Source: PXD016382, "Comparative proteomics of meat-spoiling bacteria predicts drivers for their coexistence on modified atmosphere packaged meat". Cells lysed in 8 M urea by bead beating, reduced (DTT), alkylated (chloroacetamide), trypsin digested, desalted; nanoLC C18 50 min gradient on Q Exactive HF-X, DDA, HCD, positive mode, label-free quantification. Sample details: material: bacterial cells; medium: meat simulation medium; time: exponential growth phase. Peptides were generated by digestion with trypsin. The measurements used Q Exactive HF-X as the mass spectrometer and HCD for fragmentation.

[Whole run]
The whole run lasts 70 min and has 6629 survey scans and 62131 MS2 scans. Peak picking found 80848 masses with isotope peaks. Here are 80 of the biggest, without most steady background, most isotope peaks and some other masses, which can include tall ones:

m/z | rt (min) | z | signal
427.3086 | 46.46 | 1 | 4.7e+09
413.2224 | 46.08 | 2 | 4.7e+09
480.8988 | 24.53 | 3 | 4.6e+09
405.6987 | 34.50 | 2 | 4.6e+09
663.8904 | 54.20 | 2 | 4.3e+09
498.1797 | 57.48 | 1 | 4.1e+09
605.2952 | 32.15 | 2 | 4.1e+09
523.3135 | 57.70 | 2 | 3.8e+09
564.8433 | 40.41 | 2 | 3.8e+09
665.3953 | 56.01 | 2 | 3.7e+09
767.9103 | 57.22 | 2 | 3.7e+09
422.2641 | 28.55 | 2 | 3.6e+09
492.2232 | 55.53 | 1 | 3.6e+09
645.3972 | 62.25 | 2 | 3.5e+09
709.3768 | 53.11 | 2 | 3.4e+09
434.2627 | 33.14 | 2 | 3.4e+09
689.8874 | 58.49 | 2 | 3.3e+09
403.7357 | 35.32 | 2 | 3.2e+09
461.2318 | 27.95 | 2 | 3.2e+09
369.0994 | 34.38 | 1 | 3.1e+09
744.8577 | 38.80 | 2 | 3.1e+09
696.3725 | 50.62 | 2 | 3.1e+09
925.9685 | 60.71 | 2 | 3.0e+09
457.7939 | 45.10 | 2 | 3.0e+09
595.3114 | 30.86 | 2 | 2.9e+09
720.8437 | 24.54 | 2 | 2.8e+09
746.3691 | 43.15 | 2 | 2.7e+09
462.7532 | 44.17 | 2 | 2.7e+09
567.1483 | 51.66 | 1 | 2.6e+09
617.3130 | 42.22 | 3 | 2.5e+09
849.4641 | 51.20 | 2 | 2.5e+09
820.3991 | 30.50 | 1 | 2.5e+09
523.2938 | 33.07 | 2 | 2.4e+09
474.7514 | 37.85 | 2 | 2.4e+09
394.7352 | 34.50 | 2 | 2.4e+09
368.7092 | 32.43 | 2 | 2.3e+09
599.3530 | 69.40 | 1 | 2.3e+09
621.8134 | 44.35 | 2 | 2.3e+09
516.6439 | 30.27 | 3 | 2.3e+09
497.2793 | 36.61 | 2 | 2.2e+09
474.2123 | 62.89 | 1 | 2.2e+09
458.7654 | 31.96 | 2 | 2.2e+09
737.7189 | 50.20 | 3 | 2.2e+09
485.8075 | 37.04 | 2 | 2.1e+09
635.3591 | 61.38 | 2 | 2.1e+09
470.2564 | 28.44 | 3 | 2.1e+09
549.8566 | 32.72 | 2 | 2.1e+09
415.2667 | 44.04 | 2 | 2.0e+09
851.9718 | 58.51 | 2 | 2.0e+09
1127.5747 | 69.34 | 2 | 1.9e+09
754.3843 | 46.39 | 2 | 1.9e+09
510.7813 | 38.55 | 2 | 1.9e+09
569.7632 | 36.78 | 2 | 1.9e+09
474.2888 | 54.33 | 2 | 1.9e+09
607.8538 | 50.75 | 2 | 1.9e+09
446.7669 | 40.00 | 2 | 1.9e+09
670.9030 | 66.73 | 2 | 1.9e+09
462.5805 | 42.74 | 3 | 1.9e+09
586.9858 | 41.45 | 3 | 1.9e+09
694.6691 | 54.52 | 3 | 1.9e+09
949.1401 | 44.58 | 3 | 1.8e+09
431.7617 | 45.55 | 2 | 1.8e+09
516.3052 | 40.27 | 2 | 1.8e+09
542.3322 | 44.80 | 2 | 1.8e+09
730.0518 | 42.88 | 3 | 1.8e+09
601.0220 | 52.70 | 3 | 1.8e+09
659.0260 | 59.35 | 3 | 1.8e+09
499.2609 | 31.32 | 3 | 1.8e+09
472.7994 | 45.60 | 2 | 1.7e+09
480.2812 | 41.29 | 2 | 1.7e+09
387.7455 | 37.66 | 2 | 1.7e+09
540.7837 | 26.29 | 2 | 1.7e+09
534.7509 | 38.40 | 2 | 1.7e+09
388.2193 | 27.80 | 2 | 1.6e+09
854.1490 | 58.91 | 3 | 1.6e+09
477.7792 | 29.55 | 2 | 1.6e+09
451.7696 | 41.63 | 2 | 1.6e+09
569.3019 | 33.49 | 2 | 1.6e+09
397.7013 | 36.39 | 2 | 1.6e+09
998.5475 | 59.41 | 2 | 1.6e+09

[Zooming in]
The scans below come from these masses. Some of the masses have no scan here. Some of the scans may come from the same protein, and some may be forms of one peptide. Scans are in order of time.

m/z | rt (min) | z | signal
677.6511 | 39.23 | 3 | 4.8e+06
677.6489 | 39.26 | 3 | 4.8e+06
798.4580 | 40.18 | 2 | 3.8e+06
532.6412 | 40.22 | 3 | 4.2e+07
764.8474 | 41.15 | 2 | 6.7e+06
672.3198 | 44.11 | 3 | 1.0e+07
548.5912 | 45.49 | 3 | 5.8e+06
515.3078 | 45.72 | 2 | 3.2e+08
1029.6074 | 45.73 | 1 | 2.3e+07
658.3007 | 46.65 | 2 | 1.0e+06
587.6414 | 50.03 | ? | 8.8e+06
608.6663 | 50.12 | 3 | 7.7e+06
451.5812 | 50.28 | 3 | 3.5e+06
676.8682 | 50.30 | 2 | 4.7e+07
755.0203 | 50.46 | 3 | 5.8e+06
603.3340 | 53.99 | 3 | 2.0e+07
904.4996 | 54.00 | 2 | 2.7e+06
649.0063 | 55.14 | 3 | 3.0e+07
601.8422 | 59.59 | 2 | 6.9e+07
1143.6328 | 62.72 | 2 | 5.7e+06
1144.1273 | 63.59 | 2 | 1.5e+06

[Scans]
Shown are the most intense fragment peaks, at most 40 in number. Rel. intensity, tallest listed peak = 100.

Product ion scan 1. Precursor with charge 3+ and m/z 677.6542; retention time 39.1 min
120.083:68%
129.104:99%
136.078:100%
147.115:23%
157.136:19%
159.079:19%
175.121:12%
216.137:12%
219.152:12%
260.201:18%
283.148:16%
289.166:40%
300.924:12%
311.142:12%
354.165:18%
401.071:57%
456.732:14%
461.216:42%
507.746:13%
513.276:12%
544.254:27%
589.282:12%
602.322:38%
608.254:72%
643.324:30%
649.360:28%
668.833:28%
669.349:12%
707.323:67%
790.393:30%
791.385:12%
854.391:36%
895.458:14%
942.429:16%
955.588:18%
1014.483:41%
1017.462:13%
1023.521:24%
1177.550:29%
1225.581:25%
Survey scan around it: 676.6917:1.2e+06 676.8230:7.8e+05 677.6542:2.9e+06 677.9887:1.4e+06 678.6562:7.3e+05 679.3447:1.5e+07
Fragment matches: 175.12 = y1 +R, 289.17 = y2 +N, 461.22 = y4 +GD, 608.25 = y5 +M[Oxidation], 707.32 = y6 +V, 354.17 = y6(2+), 854.39 = y7 +F, 1017.46 = y8 +Y, 159.08 = b2 +TG, 602.32 = b6, 1014.48 = b10, 507.75 = b10(2+), 1177.55 = b11 +Y, 589.28 = b11(2+), 544.25 = y5-CH4SO, 643.32 = y6-CH4SO, 790.39 = y7-CH4SO, 216.14 = int(SK), 283.15 = int(YF-CO), 311.14 = int(YF), 120.08 = imm(F), 136.08 = imm(Y)
Proposed peptides:
1) TGESKVPEGEYFVM[Oxidation]GDNR: secure
Protein: Signal peptidase I (lepB, A0AAW9JVG0)

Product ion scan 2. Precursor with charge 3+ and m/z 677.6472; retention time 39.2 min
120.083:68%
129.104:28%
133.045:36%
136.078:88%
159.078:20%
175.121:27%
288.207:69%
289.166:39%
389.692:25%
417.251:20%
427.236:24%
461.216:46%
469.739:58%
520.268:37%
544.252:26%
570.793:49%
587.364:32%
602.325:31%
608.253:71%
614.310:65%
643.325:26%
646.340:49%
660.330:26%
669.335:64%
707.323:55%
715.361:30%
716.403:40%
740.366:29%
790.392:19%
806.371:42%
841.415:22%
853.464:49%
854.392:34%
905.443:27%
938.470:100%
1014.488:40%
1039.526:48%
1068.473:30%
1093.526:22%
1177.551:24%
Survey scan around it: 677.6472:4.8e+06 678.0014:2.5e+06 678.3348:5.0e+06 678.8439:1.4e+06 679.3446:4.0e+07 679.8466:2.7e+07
Same precursor as scan 1 and at about the same time. The peaks in common include that scan's b10, b11, y1, y2, y4, y5, y6 and y7.
Fragment matches: 175.12 = y1 +R, 289.17 = y2 +N, 461.22 = y4 +GD, 608.25 = y5 +M[Oxidation], 707.32 = y6 +V, 854.39 = y7 +F, 159.08 = b2 +TG, 602.33 = b6, 1014.49 = b10, 1177.55 = b11 +Y, 544.25 = y5-CH4SO, 643.33 = y6-CH4SO, 790.39 = y7-CH4SO, 120.08 = imm(F), 136.08 = imm(Y)
Proposed peptides:
1) TGESKVPEGEYFVM[Oxidation]GDNR: probable
Protein: Signal peptidase I (lepB, A0AAW9JVG0)
Probable second peptide in the scan: FRGDGIC[Carbamidomethyl]VSTPTGSTAYNK/3 at m/z 677.67, with 646.34 = b6, 740.37 = y7, 806.37 = b7, 841.42 = y8, 905.44 = b8, 938.47 = y9, 1093.53 = b10

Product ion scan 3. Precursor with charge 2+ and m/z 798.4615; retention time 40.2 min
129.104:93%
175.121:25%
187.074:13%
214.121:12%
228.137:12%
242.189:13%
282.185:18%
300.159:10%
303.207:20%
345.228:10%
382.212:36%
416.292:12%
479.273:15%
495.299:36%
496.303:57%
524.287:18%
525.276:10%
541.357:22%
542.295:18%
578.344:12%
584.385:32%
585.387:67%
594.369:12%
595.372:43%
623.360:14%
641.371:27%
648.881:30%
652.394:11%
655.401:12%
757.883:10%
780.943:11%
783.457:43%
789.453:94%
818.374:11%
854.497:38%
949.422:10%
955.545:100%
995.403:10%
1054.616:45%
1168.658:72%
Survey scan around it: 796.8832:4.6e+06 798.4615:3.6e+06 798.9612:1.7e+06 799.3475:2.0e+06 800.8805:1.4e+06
Fragment matches: 175.12 = y1 +R, 345.23 = y3 +GI, 541.36 = y5 +PV, 655.40 = y6 +N, 783.46 = y8 +GA, 854.50 = y9 +A, 955.55 = y10 +T, 1054.62 = y11 +V, 1168.66 = y12 +N, 648.88 = y13(2+) +K, 187.07 = b2 +EG, 300.16 = b3 +L, 542.30 = b5 +KN, 641.37 = b6 +V, 524.29 = b5-H2O, 525.28 = b5-NH3, 623.36 = b6-H2O, 789.45 = parent-H2O(2+), 214.12 = int(NV), 242.19 = int(LK), 382.21 = int(ANPV)
Proposed peptides:
1) EGLKNVTAGANPVGIR: secure
Protein: Chaperonin GroEL (groL, A0AAW9JW03)

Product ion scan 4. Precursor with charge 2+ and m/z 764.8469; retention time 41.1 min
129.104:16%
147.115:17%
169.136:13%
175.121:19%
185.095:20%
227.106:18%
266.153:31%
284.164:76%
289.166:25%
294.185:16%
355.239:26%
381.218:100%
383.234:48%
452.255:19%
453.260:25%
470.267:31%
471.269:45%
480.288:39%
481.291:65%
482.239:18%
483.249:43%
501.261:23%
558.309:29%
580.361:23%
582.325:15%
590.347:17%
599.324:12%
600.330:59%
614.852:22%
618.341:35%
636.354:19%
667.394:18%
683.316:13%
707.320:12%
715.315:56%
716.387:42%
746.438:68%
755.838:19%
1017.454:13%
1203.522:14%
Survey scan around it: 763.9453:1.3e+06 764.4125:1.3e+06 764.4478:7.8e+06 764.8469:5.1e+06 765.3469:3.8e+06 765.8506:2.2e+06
Against scan 2, this peptide measures about 502.24 Da lighter. The peaks in common include scan 2's y1, y2 and y6.
Fragment matches: 175.12 = y1 +R, 289.17 = y2 +N, 707.32 = y6, 1017.45 = y8 +YF, 1203.52 = y10 +GE, 715.32 = y12(2+) +PE, 683.32 = y12-CH4SO(2+), 169.14 = a2, 755.84 = parent-H2O(2+)
Proposed peptides:
1) VPEGEYFVM[Oxidation]GDNR: probable
Protein: Signal peptidase I (lepB, A0AAW9JVG0)

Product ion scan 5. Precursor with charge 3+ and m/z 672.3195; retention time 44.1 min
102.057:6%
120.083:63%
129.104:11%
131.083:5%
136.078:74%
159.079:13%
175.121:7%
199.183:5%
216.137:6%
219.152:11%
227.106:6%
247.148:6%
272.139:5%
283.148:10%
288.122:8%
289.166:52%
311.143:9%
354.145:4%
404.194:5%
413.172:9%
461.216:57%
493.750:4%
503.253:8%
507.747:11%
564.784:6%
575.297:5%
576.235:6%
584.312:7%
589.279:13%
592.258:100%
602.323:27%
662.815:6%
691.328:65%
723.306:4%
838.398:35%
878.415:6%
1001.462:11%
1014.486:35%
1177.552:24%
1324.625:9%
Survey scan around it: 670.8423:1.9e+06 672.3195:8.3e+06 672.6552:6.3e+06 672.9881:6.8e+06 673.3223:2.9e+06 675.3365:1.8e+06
Compared with scan 2, the neutral mass is about 15.98 Da lighter. Recurring here: that scan's b2, b6, b10, b11, y1, y2 and y4. Moved by the same mass: scan 2's y5 to 592.26, y6 to 691.33, y7 to 838.40.
Fragment matches: 175.12 = y1 +R, 289.17 = y2 +N, 404.19 = y3 +D, 461.22 = y4 +G, 592.26 = y5 +M, 691.33 = y6 +V, 838.40 = y7 +F, 1001.46 = y8 +Y, 159.08 = b2 +TG, 288.12 = b3 +E, 503.25 = b5 +SK, 602.32 = b6 +V, 1014.49 = b10, 507.75 = b10(2+), 1177.55 = b11 +Y, 589.28 = b11(2+), 1324.63 = b12 +F, 662.82 = b12(2+), 272.14 = y2-NH3, 584.31 = b6-H2O, 131.08 = a2, 216.14 = int(SK), 219.15 = int(FV-CO), 227.11 = int(PE), 247.15 = int(FV), 283.15 = int(YF-CO), 311.14 = int(YF), 413.17 = int(PEGE), 576.24 = int(PEGEY), 723.31 = int(PEGEYF), 102.06 = imm(E), 120.08 = imm(F), 136.08 = imm(Y)
Proposed peptides:
1) TGESKVPEGEYFVMGDNR: secure
Protein: Signal peptidase I (lepB, A0AAW9JVG0)

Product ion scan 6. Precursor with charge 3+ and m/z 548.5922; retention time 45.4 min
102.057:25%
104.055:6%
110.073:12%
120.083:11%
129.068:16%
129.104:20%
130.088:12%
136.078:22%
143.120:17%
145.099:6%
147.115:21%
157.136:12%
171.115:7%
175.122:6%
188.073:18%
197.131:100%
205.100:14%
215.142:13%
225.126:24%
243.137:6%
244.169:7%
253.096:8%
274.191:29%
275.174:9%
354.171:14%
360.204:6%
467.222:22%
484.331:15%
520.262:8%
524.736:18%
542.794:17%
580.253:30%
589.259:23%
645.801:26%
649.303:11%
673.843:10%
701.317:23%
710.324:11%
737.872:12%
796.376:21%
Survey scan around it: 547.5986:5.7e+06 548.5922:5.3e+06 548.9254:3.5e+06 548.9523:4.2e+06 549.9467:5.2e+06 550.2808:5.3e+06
Fragment matches: 147.12 = y1 +K, 275.17 = y3 +GA, 520.26 = y5 +NM, 649.30 = y6 +E, 796.38 = y7 +F, 467.22 = y8(2+) +H, 580.25 = y10(2+) +EN[Ammonia-loss], 701.32 = y12(2+) +EL, 243.14 = b2 +EI, 129.10 = y1-H2O, 130.09 = y1-NH3, 225.13 = b2-H2O, 354.17 = b3-H2O, 102.06 = a1, 215.14 = a2, 104.06 = imm(M), 110.07 = imm(H), 120.08 = imm(F)
Proposed peptides:
1) EIELEN[Ammonia-loss]HFENMGAK: favoured
Protein: a variant or close relative of Chaperonin GroEL (groL, A0AAW9JW03), if the peptide is right

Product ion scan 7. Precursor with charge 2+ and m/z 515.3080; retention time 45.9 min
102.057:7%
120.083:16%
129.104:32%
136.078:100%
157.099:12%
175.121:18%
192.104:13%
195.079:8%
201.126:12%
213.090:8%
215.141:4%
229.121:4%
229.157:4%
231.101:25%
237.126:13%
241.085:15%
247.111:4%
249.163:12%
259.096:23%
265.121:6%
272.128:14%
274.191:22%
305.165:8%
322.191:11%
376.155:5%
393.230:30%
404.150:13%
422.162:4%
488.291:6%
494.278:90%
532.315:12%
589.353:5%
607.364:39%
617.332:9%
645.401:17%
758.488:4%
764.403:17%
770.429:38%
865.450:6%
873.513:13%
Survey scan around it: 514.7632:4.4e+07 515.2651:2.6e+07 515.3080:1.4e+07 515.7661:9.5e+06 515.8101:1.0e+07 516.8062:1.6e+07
Fragment matches: 532.32 = y5, 645.40 = y6 +L, 758.49 = y7 +I, 873.51 = y8 +D, 157.10 = b2 +GV, 272.13 = b3 +D, 229.16 = y2-NH3, 129.10 = a2
Proposed peptides:
1) GVDILANTVK: probable
Protein: Chaperonin GroEL (groL, A0AAW9JW03)
Probable second peptide in the scan: EEYLTAFR/2 at m/z 514.76, with 175.12 = y1, 259.10 = b2, 322.19 = y2, 393.23 = y3, 422.16 = b3, 494.28 = y4, 607.36 = y5, 770.43 = y6

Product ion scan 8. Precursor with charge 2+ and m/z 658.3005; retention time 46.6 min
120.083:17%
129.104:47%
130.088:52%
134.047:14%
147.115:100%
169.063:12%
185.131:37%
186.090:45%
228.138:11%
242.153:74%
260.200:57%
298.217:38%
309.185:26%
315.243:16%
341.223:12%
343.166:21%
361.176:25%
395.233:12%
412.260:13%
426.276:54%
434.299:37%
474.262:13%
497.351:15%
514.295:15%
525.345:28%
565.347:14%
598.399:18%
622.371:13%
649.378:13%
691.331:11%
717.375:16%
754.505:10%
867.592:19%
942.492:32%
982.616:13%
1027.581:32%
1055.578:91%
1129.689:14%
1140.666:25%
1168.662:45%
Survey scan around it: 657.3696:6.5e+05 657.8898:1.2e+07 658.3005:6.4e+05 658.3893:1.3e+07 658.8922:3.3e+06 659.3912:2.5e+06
Fragment matches: no assignments
Proposed peptides: none found

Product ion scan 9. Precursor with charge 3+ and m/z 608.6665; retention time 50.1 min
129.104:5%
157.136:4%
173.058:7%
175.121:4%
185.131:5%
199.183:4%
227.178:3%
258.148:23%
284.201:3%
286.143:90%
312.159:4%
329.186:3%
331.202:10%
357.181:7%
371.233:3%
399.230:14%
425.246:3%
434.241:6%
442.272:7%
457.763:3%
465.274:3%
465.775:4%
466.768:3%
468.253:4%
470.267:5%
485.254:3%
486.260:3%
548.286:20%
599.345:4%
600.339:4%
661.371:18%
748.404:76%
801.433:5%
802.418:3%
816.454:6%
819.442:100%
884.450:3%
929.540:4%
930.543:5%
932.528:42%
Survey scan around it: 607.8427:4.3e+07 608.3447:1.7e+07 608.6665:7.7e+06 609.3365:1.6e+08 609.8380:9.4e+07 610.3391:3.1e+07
Fragment matches: 371.23 = b3 +LKE, 548.29 = y5-NH3, 468.25 = b4-NH3, 802.42 = b14-NH3(2+)
Proposed peptides:
1) LKENQLLTGDFTLM[Oxidation]GK: uncertain
Protein: Signal peptidase I (lepB, A0AAW9JVG0), if the peptide is right

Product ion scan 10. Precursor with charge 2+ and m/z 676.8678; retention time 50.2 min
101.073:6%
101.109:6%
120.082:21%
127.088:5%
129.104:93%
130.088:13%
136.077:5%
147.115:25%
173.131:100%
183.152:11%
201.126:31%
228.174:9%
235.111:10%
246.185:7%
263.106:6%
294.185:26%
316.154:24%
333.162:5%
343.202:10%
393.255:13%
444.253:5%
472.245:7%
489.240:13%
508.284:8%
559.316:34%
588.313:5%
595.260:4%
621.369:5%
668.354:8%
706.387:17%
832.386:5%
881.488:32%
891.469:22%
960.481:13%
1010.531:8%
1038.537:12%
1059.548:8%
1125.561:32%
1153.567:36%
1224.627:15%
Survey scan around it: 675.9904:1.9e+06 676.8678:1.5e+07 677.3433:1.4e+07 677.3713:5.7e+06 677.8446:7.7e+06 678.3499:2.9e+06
Fragment matches: 147.12 = y1 +K, 294.19 = y2 +F, 393.26 = y3 +V, 508.28 = y4 +D, 621.37 = y5 +L, 881.49 = y7 +PY, 1010.53 = y8 +E, 1125.56 = y9 +D, 1224.63 = y10 +V, 228.17 = b2 +KV, 343.20 = b3 +D, 472.25 = b4 +E, 960.48 = b8, 1059.55 = b9 +V, 129.10 = y1-H2O, 130.09 = y1-NH3, 101.11 = a1, 444.25 = a4, 668.35 = parent-NH3(2+), 489.24 = int(PYLD), 588.31 = int(PYLDV), 120.08 = imm(F), 136.08 = imm(Y)
Proposed peptides:
1) KVDEPYLDVFK: secure
Protein: Signal peptidase I (lepB, A0AAW9JVG0)
Probable second peptide in the scan: TVDFGQFPTDVK/2 at m/z 677.35, with 201.13 = b2, 246.19 = y2, 316.15 = b3, 559.32 = y5, 706.39 = y6, 891.47 = y8, 1038.54 = y9, 1153.57 = y10

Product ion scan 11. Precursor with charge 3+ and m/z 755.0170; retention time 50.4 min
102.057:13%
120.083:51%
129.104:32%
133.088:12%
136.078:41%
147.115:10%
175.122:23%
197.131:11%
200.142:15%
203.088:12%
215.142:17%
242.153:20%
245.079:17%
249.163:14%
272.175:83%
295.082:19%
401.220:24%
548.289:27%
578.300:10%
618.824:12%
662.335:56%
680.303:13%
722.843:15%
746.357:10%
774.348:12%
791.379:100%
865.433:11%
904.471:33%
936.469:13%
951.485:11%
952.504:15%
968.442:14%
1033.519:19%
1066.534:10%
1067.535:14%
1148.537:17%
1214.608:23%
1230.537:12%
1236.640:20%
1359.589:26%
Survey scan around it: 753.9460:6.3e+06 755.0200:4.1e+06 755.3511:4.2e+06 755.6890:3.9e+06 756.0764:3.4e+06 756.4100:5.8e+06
Fragment matches: 175.12 = y1 +R, 272.18 = y2 +P, 401.22 = y3 +E, 548.29 = y4 +F, 662.34 = y5 +N, 791.38 = y6 +E, 904.47 = y7 +I, 1148.54 = y9 +DE, 200.14 = b2 +AK, 578.30 = b5 +TNY, 968.44 = b9, 1230.54 = b11 +FD, 1359.59 = b12 +E, 680.30 = b12(2+), 774.35 = y6-NH3, 245.08 = int(DE), 102.06 = imm(E), 120.08 = imm(F), 136.08 = imm(Y)
Proposed peptides:
1) AKTNYSDTSFDEIENFEPR: secure
Protein: Signal peptidase I (lepB, A0AAW9JVG0)

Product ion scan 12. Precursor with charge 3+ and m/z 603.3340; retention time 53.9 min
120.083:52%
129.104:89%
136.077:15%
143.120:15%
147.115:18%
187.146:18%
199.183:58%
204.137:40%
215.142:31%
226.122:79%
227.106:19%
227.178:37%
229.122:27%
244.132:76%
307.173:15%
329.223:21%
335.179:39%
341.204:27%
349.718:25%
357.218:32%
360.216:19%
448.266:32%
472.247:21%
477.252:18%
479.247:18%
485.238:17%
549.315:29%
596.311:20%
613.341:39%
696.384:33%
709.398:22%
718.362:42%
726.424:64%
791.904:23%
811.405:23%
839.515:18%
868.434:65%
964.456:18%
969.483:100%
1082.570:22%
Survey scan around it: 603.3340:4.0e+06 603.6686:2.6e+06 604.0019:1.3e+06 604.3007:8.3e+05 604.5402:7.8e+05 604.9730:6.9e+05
Fragment matches: 147.12 = y1 +K, 204.14 = y2 +G, 335.18 = y3 +M, 448.27 = y4 +L, 549.32 = y5 +T, 696.38 = y6 +F, 811.41 = y7 +D, 868.43 = y8 +G, 969.48 = y9 +T, 1082.57 = y10 +L, 613.34 = b5, 307.17 = b5(2+), 726.42 = b6 +L, 839.52 = b7 +L, 129.10 = y1-H2O, 596.31 = b5-NH3, 709.40 = b6-NH3, 187.15 = int(LT-CO), 199.18 = int(LL-CO), 215.14 = int(LT), 227.18 = int(LL), 120.08 = imm(F)
Proposed peptides:
1) LKENQLLTGDFTLMGK: secure
Protein: Signal peptidase I (lepB, A0AAW9JVG0)

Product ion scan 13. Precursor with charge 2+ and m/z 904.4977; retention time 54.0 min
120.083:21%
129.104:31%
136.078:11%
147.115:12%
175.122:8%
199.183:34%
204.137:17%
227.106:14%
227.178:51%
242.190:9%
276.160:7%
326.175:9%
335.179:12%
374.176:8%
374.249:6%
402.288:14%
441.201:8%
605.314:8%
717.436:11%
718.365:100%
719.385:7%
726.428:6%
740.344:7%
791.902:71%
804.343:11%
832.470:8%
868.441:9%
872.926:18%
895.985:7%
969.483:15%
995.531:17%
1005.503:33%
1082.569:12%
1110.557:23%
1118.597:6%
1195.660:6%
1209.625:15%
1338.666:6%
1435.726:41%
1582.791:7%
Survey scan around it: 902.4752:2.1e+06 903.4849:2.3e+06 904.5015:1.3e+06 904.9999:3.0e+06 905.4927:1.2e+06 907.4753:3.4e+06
Same neutral mass as scan 12, at another charge and at about the same time. Recurring here: scan 12's b6, y1, y2, y3, y8, y9 and y10.
Fragment matches: 147.12 = y1 +K, 204.14 = y2 +G, 335.18 = y3 +M, 868.44 = y8, 969.48 = y9 +T, 1082.57 = y10 +L, 1195.66 = y11 +L, 719.39 = y13(2+) +NQ, 242.19 = b2 +LK, 726.43 = b6, 129.10 = y1-H2O, 895.99 = parent-NH3(2+), 120.08 = imm(F)
Proposed peptides:
1) LKENQLLTGDFTLMGK: secure
Protein: Signal peptidase I (lepB, A0AAW9JVG0)

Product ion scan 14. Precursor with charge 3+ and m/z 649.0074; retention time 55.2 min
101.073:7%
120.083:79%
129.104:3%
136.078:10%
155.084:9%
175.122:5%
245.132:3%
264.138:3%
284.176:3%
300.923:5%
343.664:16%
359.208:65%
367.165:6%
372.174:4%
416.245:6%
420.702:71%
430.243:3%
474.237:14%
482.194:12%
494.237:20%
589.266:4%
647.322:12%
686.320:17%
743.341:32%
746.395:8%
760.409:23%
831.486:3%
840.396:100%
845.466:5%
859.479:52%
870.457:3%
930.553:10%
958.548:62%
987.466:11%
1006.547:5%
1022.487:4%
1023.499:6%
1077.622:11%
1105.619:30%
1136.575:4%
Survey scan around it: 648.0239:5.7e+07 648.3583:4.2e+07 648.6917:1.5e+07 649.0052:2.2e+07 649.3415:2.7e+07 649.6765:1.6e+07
Fragment matches: 175.12 = y1 +R, 359.21 = y3 +PS, 474.24 = y4 +D, 589.27 = y5 +D, 686.32 = y6 +P, 343.66 = y6(2+), 743.34 = y7 +G, 372.17 = y7(2+), 840.40 = y8 +P, 420.70 = y8(2+), 987.47 = y9 +F, 494.24 = y9(2+), 647.32 = b5, 760.41 = b6 +I, 859.48 = b7 +V, 430.24 = b7(2+), 958.55 = b8 +V, 1105.62 = b9 +F, 831.49 = a7, 930.55 = a8, 1077.62 = a9, 155.08 = int(PG), 245.13 = int(FP), 367.17 = int(PGPD), 482.19 = int(PGPDD), 120.08 = imm(F)
Proposed peptides:
1) IDRFDIVVFPGPDDPSR: secure
Protein: Signal peptidase I (lepB, A0AAW9JVG0)

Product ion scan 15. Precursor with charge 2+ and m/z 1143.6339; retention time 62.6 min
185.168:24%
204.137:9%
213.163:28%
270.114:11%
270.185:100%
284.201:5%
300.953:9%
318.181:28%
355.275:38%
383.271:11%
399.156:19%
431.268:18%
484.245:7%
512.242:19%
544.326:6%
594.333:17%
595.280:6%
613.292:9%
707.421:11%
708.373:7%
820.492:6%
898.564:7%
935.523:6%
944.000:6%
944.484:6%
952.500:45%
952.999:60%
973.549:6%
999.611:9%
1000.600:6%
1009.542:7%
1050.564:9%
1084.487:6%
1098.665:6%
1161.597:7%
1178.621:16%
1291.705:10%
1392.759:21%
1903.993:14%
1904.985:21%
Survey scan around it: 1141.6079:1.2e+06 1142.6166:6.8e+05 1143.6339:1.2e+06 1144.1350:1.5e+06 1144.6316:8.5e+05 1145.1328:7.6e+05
Fragment matches: 204.14 = y2 +GK, 318.18 = y3 +N, 431.27 = y4 +I, 594.33 = y5 +Y, 707.42 = y6 +L, 935.52 = y8 +DI, 1050.56 = y9 +D, 1178.62 = y10 +Q, 1291.71 = y11 +I, 1392.76 = y12 +T, 1903.99 = y17, 952.50 = y17(2+), 213.16 = b2 +VI, 270.19 = b3 +G, 383.27 = b4 +L, 1161.60 = y10-NH3, 185.17 = a2, 355.28 = a4, 270.11 = int(PGD), 284.20 = int(IGL), 399.16 = int(PGDE), 512.24 = int(PGDEI), 613.29 = int(PGDEIT), 953.00 = y17(2+) M+1, 1904.99 = y17 M+1
Proposed peptides:
1) VIGLPGDEITIQDDILYINGK: secure
Protein: Signal peptidase I (lepB, A0AAW9JVG0)

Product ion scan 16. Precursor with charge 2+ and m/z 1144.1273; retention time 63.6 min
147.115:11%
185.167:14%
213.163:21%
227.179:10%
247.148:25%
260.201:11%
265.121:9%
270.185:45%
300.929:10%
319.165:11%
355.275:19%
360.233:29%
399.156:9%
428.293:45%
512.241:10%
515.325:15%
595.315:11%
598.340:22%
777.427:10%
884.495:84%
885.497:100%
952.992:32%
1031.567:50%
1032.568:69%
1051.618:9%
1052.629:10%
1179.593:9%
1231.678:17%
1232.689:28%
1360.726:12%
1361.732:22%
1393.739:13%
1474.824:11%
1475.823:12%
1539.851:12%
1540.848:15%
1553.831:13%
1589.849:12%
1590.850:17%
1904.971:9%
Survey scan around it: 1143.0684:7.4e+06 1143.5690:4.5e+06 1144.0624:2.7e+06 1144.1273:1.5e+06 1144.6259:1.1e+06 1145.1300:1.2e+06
Compared with scan 15, the neutral mass is about 0.99 Da heavier. Recurring here: that scan's b2 and b3. Shifted by that mass: scan 15's y3 to 319.17, y5 to 595.32, y10 to 1179.59, y12 to 1393.74, y17 to 1904.97.
Fragment matches: 147.12 = y1 +K, 319.17 = y3 +N[Deamidated]G, 595.32 = y5 +YI, 1179.59 = y10, 1393.74 = y12 +TI, 1904.97 = y17, 952.99 = y17(2+), 213.16 = b2 +VI, 270.19 = b3 +G, 185.17 = a2
Proposed peptides:
1) VIGLPGDEITIQDDILYIN[Deamidated]GK: probable
Protein: Signal peptidase I (lepB, A0AAW9JVG0)

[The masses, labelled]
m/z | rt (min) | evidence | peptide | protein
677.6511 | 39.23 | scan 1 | TGESKVPEGEYFVM[Oxidation]GDNR | lepB
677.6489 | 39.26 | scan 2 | TGESKVPEGEYFVM[Oxidation]GDNR | lepB
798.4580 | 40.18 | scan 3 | EGLKNVTAGANPVGIR | groL
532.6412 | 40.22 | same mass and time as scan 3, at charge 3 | EGLKNVTAGANPVGIR | groL
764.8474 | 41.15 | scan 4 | VPEGEYFVM[Oxidation]GDNR | lepB
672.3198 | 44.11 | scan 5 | TGESKVPEGEYFVMGDNR | lepB
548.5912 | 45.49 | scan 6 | EIELEN[Ammonia-loss]HFENMGAK (uncertain) | a variant or close relative of groL, if the peptide is right
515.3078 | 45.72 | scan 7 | GVDILANTVK | groL
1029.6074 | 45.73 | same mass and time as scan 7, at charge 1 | GVDILANTVK | groL
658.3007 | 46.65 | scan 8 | unassigned | -
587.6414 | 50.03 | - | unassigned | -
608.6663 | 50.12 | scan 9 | LKENQLLTGDFTLM[Oxidation]GK (uncertain) | lepB, if the peptide is right
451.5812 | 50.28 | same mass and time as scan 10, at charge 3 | KVDEPYLDVFK | lepB
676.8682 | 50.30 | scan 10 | KVDEPYLDVFK | lepB
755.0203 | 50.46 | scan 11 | AKTNYSDTSFDEIENFEPR | lepB
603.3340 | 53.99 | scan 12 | LKENQLLTGDFTLMGK | lepB
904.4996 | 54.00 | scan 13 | LKENQLLTGDFTLMGK | lepB
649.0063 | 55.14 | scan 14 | IDRFDIVVFPGPDDPSR | lepB
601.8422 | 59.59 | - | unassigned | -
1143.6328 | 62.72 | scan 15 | VIGLPGDEITIQDDILYINGK | lepB
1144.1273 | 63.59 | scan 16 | VIGLPGDEITIQDDILYIN[Deamidated]GK | lepB

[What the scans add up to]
- Scans 1, 2, 4, 5, 10, 11, 12, 13, 14, 15 and 16: 7 peptides of Signal peptidase I (lepB, A0AAW9JVG0). These scans cover residues 2-20, 93-109, 115-146 and 149-182 of its 221 residues. Scan 9 may belong here too.
- Scans 3 and 7: 2 peptides of Chaperonin GroEL (groL, A0AAW9JW03). These scans cover residues 18-27 and 101-116 of its 543 residues. Scan 6 may belong here too.